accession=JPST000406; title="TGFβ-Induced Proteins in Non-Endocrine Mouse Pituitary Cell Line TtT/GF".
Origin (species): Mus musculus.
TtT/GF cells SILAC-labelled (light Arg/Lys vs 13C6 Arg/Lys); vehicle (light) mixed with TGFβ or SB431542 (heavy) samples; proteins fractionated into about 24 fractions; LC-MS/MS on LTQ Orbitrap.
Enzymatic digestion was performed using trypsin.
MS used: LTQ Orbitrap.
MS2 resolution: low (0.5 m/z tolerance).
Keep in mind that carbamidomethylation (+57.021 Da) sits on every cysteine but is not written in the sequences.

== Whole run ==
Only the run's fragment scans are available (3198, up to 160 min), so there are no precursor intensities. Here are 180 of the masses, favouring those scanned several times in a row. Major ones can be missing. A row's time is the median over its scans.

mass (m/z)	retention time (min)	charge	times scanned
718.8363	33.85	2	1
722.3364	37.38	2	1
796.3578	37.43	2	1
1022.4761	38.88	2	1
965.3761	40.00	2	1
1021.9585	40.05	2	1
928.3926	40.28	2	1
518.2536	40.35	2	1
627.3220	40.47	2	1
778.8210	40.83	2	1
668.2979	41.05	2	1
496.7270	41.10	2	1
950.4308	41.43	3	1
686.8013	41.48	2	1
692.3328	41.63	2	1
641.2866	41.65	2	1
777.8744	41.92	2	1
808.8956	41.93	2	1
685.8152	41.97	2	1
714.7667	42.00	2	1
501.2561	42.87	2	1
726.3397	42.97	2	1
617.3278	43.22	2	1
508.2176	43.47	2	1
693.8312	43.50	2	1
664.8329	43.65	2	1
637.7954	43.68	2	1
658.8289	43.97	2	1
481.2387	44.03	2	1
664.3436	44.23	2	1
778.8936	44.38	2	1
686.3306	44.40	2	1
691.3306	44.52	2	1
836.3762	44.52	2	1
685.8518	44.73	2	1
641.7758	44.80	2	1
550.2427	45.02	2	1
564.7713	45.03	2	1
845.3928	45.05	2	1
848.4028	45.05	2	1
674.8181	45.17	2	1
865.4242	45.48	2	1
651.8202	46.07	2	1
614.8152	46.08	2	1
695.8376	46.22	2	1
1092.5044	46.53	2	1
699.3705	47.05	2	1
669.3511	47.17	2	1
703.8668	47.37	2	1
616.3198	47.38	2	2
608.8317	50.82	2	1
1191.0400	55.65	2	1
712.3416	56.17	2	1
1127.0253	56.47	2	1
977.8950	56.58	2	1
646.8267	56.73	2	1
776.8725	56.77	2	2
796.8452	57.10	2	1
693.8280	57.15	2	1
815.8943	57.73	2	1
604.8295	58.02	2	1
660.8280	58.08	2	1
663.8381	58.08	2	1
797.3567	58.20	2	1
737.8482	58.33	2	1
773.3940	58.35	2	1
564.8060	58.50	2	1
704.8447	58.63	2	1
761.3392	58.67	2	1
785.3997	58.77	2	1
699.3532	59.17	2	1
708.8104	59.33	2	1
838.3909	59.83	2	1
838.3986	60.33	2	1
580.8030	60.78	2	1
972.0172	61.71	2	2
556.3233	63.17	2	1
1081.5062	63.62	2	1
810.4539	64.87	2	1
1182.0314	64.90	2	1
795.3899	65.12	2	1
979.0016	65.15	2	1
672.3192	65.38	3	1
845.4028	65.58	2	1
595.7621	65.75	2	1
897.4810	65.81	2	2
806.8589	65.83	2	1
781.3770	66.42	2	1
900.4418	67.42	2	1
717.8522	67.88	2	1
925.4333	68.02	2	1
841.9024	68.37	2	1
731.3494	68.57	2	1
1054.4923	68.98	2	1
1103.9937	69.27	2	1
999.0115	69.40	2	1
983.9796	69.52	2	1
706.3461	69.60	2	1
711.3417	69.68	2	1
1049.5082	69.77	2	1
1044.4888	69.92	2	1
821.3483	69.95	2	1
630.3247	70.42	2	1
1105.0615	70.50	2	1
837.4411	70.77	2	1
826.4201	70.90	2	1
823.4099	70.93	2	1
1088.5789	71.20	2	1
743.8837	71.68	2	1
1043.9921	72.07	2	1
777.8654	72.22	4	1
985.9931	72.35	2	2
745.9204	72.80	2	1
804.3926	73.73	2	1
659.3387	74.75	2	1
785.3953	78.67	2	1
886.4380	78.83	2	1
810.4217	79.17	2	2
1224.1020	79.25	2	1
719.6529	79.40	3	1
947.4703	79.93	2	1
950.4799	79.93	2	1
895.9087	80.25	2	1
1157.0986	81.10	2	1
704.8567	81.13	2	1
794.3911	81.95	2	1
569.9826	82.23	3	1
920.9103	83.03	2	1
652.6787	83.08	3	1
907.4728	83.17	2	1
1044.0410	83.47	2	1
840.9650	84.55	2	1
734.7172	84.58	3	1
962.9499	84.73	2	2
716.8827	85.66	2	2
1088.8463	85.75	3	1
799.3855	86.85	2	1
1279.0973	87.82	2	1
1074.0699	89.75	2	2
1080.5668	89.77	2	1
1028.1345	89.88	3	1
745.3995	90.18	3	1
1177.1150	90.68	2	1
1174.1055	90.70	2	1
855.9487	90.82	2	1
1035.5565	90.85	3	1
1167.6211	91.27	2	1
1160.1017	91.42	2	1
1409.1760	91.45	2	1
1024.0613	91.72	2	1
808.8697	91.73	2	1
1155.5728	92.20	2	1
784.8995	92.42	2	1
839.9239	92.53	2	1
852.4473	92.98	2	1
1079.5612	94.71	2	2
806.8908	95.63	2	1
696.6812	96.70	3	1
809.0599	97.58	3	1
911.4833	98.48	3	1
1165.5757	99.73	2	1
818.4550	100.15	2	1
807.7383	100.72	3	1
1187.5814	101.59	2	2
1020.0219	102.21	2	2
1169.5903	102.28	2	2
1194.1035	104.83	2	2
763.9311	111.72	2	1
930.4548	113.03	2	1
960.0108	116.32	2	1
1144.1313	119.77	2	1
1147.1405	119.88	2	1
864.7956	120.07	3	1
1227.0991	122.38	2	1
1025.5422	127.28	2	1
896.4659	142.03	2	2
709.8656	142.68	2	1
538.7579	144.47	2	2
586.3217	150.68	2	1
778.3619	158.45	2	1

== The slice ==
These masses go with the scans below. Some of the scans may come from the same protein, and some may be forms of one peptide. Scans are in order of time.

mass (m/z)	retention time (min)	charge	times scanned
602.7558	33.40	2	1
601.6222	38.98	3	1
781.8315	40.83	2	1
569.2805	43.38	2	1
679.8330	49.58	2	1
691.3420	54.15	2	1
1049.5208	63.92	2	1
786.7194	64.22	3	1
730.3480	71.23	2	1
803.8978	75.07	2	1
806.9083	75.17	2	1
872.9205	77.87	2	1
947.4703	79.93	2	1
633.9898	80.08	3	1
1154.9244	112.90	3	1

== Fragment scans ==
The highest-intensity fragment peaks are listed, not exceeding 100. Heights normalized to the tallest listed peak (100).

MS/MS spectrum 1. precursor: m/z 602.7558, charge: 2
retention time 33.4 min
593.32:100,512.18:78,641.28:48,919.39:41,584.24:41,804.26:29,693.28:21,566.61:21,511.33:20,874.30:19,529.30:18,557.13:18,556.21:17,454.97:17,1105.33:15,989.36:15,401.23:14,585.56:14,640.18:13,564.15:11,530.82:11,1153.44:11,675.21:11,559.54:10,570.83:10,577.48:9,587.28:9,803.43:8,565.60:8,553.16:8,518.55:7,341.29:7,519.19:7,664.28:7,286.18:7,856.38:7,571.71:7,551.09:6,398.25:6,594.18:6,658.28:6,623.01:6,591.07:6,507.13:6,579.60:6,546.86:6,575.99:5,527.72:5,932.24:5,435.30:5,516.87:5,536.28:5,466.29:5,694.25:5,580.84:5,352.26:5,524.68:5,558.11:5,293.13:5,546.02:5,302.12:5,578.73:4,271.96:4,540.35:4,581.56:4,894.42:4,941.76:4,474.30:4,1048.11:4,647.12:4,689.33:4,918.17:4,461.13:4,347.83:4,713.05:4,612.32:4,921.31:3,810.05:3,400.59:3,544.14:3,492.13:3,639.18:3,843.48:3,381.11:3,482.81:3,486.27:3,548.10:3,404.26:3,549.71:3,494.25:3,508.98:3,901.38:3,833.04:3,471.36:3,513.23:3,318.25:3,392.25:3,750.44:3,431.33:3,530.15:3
Peptide: VGEDYEGGGCR(+6)
Reliability: 99%
Protein: Procollagen-lysine,2-oxoglutarate 5-dioxygenase 1 (Plod1, Q9R0E2)
Matched peaks:
286.18 b3
381.11 y3-NH3
398.25 y3
401.23 b4
512.18 y5
513.23 y5 13C
564.15 b5
593.32 precursor-H2O 2+
641.28 y6
675.21 b6-H2O
693.28 b6
694.25 b6 13C
804.26 y7
901.38 y8-H2O
919.39 y8
1105.33 y10

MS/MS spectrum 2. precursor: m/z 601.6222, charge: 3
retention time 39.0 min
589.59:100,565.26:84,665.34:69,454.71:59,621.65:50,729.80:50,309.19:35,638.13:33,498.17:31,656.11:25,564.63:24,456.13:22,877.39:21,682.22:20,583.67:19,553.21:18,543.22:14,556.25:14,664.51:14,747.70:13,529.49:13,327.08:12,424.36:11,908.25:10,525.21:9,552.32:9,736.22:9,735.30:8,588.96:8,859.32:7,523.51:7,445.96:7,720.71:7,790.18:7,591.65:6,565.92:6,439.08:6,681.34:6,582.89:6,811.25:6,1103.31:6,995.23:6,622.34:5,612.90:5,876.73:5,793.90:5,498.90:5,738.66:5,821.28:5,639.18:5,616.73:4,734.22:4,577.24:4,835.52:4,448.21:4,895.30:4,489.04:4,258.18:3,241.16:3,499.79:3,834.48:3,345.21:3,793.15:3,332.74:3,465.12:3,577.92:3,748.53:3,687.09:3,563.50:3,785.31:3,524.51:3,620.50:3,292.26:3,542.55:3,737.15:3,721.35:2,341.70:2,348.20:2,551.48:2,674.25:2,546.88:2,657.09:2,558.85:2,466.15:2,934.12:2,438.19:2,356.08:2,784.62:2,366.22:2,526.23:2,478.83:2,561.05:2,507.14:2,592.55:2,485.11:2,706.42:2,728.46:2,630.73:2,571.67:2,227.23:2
Peptide: ESQESLK(+6)SPEEEDQR(+6)
Reliability: 99%
Protein: Nestin (Nes, Q6P5H2)
Matched peaks:
309.19 y2
327.08 b3-H2O
424.36 y3
448.21 b8 2+
454.71 y7 2+
456.13 b4-H2O
498.17 y8 2+
543.22 b5-H2O
552.32 b10-H2O 2+
553.21 y4
556.25 y9-H2O 2+
565.26 y9 2+
621.65 y10 2+
665.34 y11 2+
674.25 b6
682.22 y5
729.80 y12 2+
747.70 b13 2+
793.90 y13 2+
811.25 y6
877.39 b8-H2O
908.25 y7

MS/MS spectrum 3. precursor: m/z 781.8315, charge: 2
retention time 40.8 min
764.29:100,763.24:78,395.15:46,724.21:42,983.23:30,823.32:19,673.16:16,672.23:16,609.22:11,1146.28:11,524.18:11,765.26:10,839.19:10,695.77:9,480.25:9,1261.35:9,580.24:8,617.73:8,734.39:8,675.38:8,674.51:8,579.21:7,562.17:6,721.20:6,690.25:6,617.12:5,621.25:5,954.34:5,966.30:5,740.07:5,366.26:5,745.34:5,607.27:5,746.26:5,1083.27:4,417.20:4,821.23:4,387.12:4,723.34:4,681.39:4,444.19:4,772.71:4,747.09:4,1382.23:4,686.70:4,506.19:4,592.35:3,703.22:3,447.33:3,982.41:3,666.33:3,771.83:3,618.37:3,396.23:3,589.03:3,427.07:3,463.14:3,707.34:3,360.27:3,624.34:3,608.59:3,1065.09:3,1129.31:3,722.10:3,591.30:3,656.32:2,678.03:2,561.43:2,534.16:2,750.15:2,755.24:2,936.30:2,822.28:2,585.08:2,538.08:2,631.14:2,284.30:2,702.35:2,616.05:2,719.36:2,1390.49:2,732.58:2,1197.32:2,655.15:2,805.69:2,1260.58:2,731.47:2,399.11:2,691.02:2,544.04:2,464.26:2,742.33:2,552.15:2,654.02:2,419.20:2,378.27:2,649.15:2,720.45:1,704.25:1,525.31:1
Peptide: TAEDYCVDENGQR(+6)
Reliability: 99%
Protein: Long-chain-fatty-acid--CoA ligase 4 (Acsl4, Q9QUJ7)
Matched peaks:
366.26 y3
417.20 b4
463.14 y4-NH3
480.25 y4
562.17 b5-H2O
580.24 b5
609.22 y5
695.77 y11 2+
724.21 y6
740.07 b6
821.23 b7-H2O
822.28 b7-H2O 13C
823.32 y7
839.19 b7
936.30 b8-H2O
954.34 b8
966.30 y8-NH3
983.23 y8
1083.27 b9
1129.31 y9-NH3
1146.28 y9
1197.32 b10
1261.35 y10

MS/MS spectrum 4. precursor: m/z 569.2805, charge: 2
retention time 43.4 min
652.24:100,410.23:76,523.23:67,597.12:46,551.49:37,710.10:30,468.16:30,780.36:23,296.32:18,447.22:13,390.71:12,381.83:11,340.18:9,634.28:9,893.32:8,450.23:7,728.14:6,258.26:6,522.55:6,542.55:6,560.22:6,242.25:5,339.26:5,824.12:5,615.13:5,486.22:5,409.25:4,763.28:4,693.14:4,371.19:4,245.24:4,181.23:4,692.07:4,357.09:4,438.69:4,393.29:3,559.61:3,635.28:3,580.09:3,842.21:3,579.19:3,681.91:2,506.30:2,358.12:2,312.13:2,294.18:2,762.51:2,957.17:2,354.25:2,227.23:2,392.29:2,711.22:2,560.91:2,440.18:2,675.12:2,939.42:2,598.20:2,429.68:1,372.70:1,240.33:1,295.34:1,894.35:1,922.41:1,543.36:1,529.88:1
Peptide: EDLQELNDR(+6)
Reliability: 99%
Protein: Prelamin-A/C (Lmna, P48678)
Matched peaks:
181.23 y1
296.32 y2
340.18 b3-H2O
381.83 y6-H2O 2+
390.71 y6 2+
410.23 y3
447.22 y7 2+
468.16 b4-H2O
486.22 b4
506.30 y4-NH3
523.23 y4
560.22 precursor-H2O 2+
597.12 b5-H2O
615.13 b5
634.28 y5-H2O
652.24 y5
710.10 b6-H2O
728.14 b6
763.28 y6-NH3
780.36 y6
842.21 b7
893.32 y7
894.35 y7 13C

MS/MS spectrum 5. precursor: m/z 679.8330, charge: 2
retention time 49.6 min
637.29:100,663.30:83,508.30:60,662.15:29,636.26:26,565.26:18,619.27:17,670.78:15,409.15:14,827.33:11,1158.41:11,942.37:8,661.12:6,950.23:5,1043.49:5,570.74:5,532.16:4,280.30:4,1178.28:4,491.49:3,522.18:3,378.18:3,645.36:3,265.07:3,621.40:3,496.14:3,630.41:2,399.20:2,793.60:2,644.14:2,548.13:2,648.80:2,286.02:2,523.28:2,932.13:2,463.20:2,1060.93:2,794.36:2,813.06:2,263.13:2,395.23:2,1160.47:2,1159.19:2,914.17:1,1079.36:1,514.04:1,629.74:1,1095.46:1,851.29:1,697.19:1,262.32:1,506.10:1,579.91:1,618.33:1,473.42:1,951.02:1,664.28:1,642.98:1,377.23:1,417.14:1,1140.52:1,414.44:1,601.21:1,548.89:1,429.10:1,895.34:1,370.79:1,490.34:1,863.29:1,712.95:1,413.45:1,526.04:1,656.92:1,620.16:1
Peptide: VTDTDFDGVEVR(+6)
Reliability: 99%
Protein: Neutral cholesterol ester hydrolase 1 (Nceh1, Q8BLF1)
Matched peaks:
280.30 y2
399.20 b4-H2O
409.15 y3
508.30 y4
522.18 y9 2+
532.16 b5
548.13 y5-NH3
565.26 y5
570.74 y10-H2O 2+
630.41 y11 2+
661.12 b6-H2O
662.15 b6-NH3 or y6-H2O
663.30 y6-NH3
664.28 y6-NH3 13C
670.78 precursor-H2O 2+
827.33 y7
942.37 y8
950.23 b9
1043.49 y9
1158.41 y10

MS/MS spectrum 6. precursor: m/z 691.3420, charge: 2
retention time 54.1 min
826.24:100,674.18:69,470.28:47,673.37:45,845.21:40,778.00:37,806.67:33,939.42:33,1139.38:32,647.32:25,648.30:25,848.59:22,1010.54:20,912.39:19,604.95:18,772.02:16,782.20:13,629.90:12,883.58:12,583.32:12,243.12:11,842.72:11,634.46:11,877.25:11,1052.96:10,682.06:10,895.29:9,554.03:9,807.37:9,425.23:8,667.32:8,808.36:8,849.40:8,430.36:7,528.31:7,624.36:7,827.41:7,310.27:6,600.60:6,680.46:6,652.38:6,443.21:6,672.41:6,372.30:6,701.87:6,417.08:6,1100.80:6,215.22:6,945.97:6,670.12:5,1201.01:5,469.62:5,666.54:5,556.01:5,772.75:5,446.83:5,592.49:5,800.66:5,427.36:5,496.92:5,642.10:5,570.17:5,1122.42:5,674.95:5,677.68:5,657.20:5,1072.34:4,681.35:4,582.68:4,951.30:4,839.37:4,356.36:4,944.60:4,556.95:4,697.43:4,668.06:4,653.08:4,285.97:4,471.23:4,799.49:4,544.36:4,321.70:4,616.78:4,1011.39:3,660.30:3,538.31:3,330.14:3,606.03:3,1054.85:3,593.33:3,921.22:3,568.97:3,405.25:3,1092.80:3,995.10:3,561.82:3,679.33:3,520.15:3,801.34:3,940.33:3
Peptide: LEEALENLCER(+6)
Reliability: 99%
Protein: Protein canopy homolog 4 (Cnpy4, Q8BQ47)
Matched peaks:
215.22 a2
243.12 b2
310.27 y2
372.30 b3
425.23 b4-H2O
443.21 b4
470.28 y3
471.23 y3 13C
538.31 b5-H2O
583.32 y4
667.32 b6-H2O
679.33 y5-H2O
697.43 y5
782.20 b7-NH3
799.49 b7
826.24 y6
827.41 y6 13C
895.29 b8-NH3
912.39 b8
939.42 y7
940.33 y7 13C
1010.54 y8
1011.39 y8 13C
1072.34 b9
1139.38 y9

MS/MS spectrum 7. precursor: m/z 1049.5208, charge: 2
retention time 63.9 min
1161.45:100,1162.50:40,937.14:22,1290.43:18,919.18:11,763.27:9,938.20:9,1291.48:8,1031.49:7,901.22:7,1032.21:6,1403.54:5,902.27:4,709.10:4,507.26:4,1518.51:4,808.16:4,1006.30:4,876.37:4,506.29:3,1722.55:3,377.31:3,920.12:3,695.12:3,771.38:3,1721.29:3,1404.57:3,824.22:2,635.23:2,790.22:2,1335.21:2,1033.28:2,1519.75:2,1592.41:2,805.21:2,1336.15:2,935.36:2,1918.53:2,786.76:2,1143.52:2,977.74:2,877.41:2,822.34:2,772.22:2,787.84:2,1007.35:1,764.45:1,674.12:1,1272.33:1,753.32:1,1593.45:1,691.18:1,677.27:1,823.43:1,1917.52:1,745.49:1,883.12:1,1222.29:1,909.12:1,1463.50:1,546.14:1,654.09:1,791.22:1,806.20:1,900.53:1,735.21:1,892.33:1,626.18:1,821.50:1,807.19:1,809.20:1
Peptide: YIDSTDLEPSTLQEEPVR(+6)
Reliability: 99%
Protein: CTP synthase 1 (Ctps1, P70698)
Matched peaks:
377.31 y3
506.29 y4
635.23 y5
695.12 b6
763.27 y6
764.45 y6 13C
790.22 b7-H2O
791.22 b7-H2O 13C
808.16 b7
809.20 b7 13C
876.37 y7
877.41 y7 13C
919.18 b8-H2O
920.12 b8-H2O 13C
937.14 b8
938.20 b8 13C
1006.30 a9
1161.45 y10
1162.50 y10 13C
1290.43 y11
1291.48 y11 13C
1403.54 y12
1404.57 y12 13C
1518.51 y13

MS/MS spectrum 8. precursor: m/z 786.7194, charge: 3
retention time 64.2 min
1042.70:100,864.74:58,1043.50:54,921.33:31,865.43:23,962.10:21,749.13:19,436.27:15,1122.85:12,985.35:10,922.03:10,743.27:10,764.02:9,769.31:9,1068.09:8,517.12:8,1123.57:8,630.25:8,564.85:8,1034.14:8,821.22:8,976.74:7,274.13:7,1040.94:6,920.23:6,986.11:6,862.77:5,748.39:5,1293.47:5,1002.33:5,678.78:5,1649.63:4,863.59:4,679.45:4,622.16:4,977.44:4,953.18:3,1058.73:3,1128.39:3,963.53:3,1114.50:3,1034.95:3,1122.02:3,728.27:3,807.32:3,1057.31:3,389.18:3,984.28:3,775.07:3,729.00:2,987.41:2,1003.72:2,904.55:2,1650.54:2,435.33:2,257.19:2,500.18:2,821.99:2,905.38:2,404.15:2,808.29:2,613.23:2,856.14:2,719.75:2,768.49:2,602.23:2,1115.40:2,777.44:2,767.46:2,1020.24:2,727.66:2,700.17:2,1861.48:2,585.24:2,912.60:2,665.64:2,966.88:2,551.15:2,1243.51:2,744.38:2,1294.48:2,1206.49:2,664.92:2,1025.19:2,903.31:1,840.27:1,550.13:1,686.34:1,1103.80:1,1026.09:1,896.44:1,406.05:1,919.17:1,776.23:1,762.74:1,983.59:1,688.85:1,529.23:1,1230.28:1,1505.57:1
Peptide: ICDQISDAVLDAHLQQDPDAK(+6)
Reliability: 99%
Protein: S-adenosylmethionine synthase isoform type-2 (Mat2a, Q3THS6)
Matched peaks:
274.13 b2
389.18 b3
404.15 y7 2+
436.27 y4
500.18 b4-NH3
517.12 b4
564.85 y10 2+
602.23 a5
630.25 b5
678.78 y12 2+
728.27 y13 2+
743.27 y20-H2O 3+ or y20-NH3 3+
749.13 y20 3+
764.02 y14 2+
807.32 y7
864.74 y16 2+
904.55 b16 2+
921.33 y17 2+
962.10 b17 2+
985.35 b9-NH3 or y18 2+
1002.33 b9
1042.70 y19 2+
1068.09 b19 2+
1122.85 y20 2+

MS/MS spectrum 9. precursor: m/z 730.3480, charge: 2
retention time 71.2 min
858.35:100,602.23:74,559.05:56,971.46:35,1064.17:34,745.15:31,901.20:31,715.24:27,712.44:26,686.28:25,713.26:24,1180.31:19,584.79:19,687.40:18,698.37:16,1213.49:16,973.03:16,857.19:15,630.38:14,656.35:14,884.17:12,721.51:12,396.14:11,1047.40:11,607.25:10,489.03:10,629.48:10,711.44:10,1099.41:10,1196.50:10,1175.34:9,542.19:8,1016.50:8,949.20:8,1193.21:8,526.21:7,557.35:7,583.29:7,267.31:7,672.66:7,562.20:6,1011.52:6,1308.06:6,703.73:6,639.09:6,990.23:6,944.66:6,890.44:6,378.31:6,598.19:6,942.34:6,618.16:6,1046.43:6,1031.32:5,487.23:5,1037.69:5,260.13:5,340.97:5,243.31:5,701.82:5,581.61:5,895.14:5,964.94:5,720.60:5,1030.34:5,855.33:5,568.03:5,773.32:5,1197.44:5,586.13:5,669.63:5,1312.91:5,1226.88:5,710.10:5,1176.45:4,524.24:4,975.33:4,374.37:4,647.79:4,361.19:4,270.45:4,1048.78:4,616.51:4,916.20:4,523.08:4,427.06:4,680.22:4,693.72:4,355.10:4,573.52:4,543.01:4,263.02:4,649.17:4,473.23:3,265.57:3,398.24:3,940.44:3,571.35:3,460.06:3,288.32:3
Peptide: DMNQILDAYENK(+6)
Reliability: 99%
Protein: Tryptophan--tRNA ligase, cytoplasmic (Wars1, P32921)
Matched peaks:
361.19 b3
396.14 y3
489.03 b4
542.19 y4-NH3
543.01 y4-NH3 13C
559.05 y4
602.23 b5
607.25 y10 2+
630.38 y5
698.37 b6-NH3
715.24 b6
721.51 precursor-H2O 2+
745.15 y6
858.35 y7
884.17 b8-NH3
901.20 b8
971.46 y8
1046.43 b9-H2O
1047.40 b9-NH3
1064.17 b9
1099.41 y9
1175.34 b10-H2O
1196.50 y10-NH3
1197.44 y10-NH3 13C
1213.49 y10

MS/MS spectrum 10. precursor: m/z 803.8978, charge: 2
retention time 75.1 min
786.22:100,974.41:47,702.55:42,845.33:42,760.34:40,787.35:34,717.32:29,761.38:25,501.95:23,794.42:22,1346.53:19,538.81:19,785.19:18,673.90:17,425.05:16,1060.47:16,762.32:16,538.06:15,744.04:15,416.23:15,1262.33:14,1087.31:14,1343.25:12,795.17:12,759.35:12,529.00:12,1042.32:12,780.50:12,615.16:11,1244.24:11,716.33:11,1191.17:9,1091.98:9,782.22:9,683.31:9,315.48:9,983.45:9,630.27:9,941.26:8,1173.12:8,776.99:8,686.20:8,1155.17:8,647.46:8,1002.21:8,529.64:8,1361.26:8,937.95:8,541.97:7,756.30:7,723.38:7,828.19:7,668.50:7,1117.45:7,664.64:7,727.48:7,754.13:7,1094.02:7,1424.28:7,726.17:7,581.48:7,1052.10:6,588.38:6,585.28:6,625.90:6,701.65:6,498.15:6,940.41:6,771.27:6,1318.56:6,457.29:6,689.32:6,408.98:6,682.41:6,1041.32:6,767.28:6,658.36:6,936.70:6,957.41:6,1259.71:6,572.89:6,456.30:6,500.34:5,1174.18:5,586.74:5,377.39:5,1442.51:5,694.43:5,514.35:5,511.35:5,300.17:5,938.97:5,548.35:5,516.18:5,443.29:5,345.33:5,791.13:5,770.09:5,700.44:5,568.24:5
Peptide: EMSGDLEQGMLAVVK
Reliability: 99%
Protein: Annexin A11 (Anxa11, P97384)
Matched peaks:
416.23 y4
501.95 b5-H2O
529.00 y5
615.16 b6-H2O
630.27 y12 2+
673.90 y13 2+
717.32 y7
744.04 b7-H2O
845.33 y8
957.41 y9-NH3
974.41 y9
1087.31 y10
1191.17 b11
1262.33 b12
1346.53 y13
1442.51 b14-H2O

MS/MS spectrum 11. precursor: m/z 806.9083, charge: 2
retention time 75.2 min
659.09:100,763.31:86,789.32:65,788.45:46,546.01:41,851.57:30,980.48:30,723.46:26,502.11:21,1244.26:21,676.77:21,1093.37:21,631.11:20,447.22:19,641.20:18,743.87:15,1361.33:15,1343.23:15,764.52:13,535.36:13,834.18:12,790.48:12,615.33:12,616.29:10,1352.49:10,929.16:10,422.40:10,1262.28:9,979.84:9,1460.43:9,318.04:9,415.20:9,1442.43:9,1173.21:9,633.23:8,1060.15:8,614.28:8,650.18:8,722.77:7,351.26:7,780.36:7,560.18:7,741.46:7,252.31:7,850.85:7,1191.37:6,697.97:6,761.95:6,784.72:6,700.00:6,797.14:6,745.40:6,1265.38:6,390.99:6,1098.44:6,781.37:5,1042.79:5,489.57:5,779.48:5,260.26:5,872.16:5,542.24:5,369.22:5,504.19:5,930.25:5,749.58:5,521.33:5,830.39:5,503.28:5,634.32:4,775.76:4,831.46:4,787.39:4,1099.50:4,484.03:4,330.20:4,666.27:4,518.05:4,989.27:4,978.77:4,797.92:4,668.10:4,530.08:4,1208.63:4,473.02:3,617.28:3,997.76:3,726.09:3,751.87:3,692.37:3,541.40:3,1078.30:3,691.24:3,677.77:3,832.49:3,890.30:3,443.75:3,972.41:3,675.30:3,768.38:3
Compared with scan 10, this peptide measures about 6.02 Da heavier. Recurring here: that scan's b11 and b12. Moved by the same mass: that scan's y4 to 422.40, y5 to 535.36, y7 to 723.46, y8 to 851.57, y9 to 980.48.
Peptide: EMSGDLEQGMLAVVK(+6)
Reliability: 99%
Protein: Annexin A11 (Anxa11, P97384)
Matched peaks:
252.31 y2
351.26 y3
422.40 y4
502.11 b5-H2O
503.28 b5-H2O 13C
535.36 y5
615.33 b6-H2O
633.23 b6
634.32 b6 13C
666.27 y6
676.77 y13 2+
723.46 y7
851.57 y8
890.30 b8
929.16 b9-H2O
980.48 y9
1078.30 b10
1093.37 y10
1191.37 b11
1208.63 y11
1262.28 b12
1352.49 y13
1361.33 b13
1460.43 b14

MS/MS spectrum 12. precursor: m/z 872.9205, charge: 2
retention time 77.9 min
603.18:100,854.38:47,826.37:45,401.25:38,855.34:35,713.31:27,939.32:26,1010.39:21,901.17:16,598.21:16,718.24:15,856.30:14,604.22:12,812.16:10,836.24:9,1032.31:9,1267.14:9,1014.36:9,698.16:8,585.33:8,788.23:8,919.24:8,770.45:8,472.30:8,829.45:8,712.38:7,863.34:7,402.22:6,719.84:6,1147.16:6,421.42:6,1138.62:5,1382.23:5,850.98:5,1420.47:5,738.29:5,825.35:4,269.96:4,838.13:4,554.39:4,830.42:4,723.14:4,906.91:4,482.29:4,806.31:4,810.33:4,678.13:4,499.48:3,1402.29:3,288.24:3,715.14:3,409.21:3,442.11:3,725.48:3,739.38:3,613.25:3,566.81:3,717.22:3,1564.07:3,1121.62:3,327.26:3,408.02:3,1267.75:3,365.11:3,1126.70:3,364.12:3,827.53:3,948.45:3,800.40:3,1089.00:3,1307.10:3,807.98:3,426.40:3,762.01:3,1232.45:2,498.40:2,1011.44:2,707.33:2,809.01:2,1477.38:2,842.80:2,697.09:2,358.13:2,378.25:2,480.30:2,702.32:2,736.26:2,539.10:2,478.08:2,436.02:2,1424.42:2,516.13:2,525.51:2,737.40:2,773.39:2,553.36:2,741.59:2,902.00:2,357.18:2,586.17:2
Peptide: GFGTDEQAIIDCLGSR(+6)
Reliability: 99%
Protein: Annexin A11 (Anxa11, P97384)
Matched peaks:
478.08 b5
598.21 y5
713.31 y6
717.22 b7-H2O
718.24 b7-NH3
788.23 b8-H2O
806.31 b8
826.37 y7
827.53 y7 13C
901.17 b9-H2O
902.00 b9-H2O 13C
919.24 b9
939.32 y8
1010.39 y9
1011.44 y9 13C
1014.36 b10-H2O
1032.31 b10
1420.47 b13

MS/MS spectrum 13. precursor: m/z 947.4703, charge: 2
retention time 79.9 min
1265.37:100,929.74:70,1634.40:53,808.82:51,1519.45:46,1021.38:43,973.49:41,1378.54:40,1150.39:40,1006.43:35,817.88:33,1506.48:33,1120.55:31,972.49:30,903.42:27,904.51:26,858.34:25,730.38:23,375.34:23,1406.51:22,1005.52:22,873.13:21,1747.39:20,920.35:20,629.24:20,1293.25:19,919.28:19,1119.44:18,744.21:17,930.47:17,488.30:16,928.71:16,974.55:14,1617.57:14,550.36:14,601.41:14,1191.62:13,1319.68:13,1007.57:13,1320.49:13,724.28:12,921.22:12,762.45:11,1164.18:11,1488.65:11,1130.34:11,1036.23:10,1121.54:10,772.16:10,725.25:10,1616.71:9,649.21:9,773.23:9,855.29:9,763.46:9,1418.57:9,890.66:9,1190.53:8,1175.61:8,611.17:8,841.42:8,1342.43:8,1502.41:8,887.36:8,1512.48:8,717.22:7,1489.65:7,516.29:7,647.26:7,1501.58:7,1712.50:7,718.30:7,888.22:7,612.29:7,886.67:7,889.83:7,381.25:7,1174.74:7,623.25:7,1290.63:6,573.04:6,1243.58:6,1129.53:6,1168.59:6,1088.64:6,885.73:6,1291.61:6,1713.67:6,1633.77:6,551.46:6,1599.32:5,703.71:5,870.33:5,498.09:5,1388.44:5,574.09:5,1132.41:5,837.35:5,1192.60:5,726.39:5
Peptide: MQQQLDEYQELLDIK
Reliability: 99%
Protein: Prelamin-A/C (Lmna, P48678)
Matched peaks:
488.30 y4
498.09 b4-H2O
601.41 y5
611.17 b5-H2O
629.24 b5
730.38 y6
744.21 b6
808.82 y13-H2O 2+
817.88 y13 2+
855.29 b7-H2O
858.34 y7
873.13 b7
1021.38 y8
1036.23 b8
1132.41 y9-H2O
1150.39 y9
1164.18 b9
1265.37 y10
1293.25 b10
1378.54 y11
1388.44 b11-H2O
1406.51 b11
1488.65 y12-H2O
1501.58 b12-H2O
1502.41 b12-NH3
1506.48 y12
1519.45 b12
1616.71 y13-H2O or b13-H2O
1617.57 b13-NH3 or y13-NH3
1634.40 b13 or y13

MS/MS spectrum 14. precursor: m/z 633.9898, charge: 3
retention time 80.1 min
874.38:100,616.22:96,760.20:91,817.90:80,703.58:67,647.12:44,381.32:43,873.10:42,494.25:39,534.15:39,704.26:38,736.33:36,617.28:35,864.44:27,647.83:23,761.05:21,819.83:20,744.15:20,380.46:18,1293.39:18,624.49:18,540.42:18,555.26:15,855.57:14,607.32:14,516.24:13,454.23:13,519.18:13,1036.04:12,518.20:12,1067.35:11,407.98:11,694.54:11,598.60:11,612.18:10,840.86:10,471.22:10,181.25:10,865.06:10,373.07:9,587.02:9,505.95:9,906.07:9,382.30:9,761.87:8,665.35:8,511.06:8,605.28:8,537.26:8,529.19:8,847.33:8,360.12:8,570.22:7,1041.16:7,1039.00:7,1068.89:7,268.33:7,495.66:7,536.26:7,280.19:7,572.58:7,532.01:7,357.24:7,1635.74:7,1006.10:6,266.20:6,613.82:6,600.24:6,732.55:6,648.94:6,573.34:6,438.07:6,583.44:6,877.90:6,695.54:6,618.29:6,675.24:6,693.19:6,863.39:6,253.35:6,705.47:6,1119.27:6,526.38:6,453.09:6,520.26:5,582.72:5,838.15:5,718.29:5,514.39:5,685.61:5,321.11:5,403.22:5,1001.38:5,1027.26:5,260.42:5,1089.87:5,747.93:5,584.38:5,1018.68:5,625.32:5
Against scan 13, the neutral mass is about 6.02 Da heavier. Shared peaks include scan 13's b6 and b10. Moved by the same mass: scan 13's y4 to 494.25, y5 to 607.32, y6 to 736.33, y7 to 864.44.
Peptide: MQQQLDEYQELLDIK(+6)
Reliability: 99%
Protein: Prelamin-A/C (Lmna, P48678)
Matched peaks:
266.20 y2
360.12 a3
381.32 y3
382.30 y3 13C
494.25 y4
514.39 y8 2+
516.24 b4
519.18 b8 2+
582.72 b9 2+
607.32 y5
612.18 b5-NH3
647.12 b10 2+
703.58 b11 2+
718.29 y6-H2O
736.33 y6
744.15 b6
760.20 b12 2+
817.90 b13 2+
864.44 y7
874.38 b14 2+
1293.39 b10

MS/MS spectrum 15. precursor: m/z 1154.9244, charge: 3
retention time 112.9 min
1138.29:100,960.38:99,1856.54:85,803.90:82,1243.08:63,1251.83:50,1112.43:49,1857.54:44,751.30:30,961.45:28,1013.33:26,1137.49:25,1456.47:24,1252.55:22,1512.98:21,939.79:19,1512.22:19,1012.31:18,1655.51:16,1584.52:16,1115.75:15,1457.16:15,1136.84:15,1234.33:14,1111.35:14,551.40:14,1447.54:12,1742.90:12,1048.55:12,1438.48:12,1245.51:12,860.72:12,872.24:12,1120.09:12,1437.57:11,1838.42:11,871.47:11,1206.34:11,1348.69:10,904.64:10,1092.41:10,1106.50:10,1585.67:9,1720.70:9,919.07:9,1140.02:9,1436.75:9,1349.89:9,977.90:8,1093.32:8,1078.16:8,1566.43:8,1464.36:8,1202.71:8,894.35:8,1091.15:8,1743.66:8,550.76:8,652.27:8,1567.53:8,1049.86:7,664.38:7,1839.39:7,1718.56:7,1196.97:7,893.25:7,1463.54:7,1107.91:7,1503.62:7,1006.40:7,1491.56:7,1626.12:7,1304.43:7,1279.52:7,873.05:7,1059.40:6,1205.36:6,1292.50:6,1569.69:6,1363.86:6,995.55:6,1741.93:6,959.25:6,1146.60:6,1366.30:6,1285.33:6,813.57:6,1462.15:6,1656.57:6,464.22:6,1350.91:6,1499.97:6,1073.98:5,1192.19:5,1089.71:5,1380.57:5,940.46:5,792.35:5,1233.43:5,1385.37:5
Peptide: AATAPLLEAVDNLSAFASNPEFSSVPAQISPEGR(+6)
Reliability: 99%
Protein: Talin-1 (Tln1, P26039)
Matched peaks:
792.35 y7
803.90 y15 2+
860.72 y16 2+
872.24 b18 2+
904.64 y17 2+
939.79 y18 2+
960.38 y9
961.45 y9 13C
1013.33 y19 2+
1059.40 y10
1092.41 y21 2+
1106.50 b22-H2O 2+
1115.75 b22 2+
1138.29 a12
1140.02 y22-H2O 2+
1202.71 b24 2+
1206.34 y23 2+
1233.43 y12
1243.08 b25-H2O 2+
1251.83 b25 2+
1279.52 b13
1348.69 y26 2+
1366.30 b14
1380.57 y13
1437.57 b15
1438.48 b15 13C
1447.54 b29-H2O 2+
1456.47 b29 2+
1499.97 b30 2+
1584.52 b16
1585.67 b16 13C
1655.51 b17
1656.57 b17 13C
1720.70 y16
1856.54 b19
1857.54 b19 13C

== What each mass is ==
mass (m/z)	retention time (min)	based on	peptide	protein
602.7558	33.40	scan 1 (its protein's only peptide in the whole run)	VGEDYEGGGCR(+6)	Plod1 (rests on one peptide)
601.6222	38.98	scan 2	ESQESLK(+6)SPEEEDQR(+6)	Nes
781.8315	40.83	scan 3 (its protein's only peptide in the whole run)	TAEDYCVDENGQR(+6)	Acsl4 (rests on one peptide)
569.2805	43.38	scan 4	EDLQELNDR(+6)	Lmna
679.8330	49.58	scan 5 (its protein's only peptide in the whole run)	VTDTDFDGVEVR(+6)	Nceh1 (rests on one peptide)
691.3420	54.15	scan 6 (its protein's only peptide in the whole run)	LEEALENLCER(+6)	Cnpy4 (rests on one peptide)
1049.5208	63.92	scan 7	YIDSTDLEPSTLQEEPVR(+6)	Ctps1
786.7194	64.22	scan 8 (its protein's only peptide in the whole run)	ICDQISDAVLDAHLQQDPDAK(+6)	Mat2a (rests on one peptide)
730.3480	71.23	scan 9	DMNQILDAYENK(+6)	Wars1
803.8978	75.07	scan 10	EMSGDLEQGMLAVVK	Anxa11
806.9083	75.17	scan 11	EMSGDLEQGMLAVVK(+6)	Anxa11
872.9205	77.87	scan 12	GFGTDEQAIIDCLGSR(+6)	Anxa11
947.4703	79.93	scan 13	MQQQLDEYQELLDIK	Lmna
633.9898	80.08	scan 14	MQQQLDEYQELLDIK(+6)	Lmna
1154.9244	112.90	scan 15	AATAPLLEAVDNLSAFASNPEFSSVPAQISPEGR(+6)	Tln1

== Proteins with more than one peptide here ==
- Scans 4, 13 and 14: 2 peptides of Prelamin-A/C (Lmna, P48678). These scans cover residues 33-41 and 352-366 of its 665 residues.
- Scans 10, 11 and 12: 2 peptides of Annexin A11 (Anxa11, P97384). These scans cover residues 213-228 and 411-425 of its 503 residues.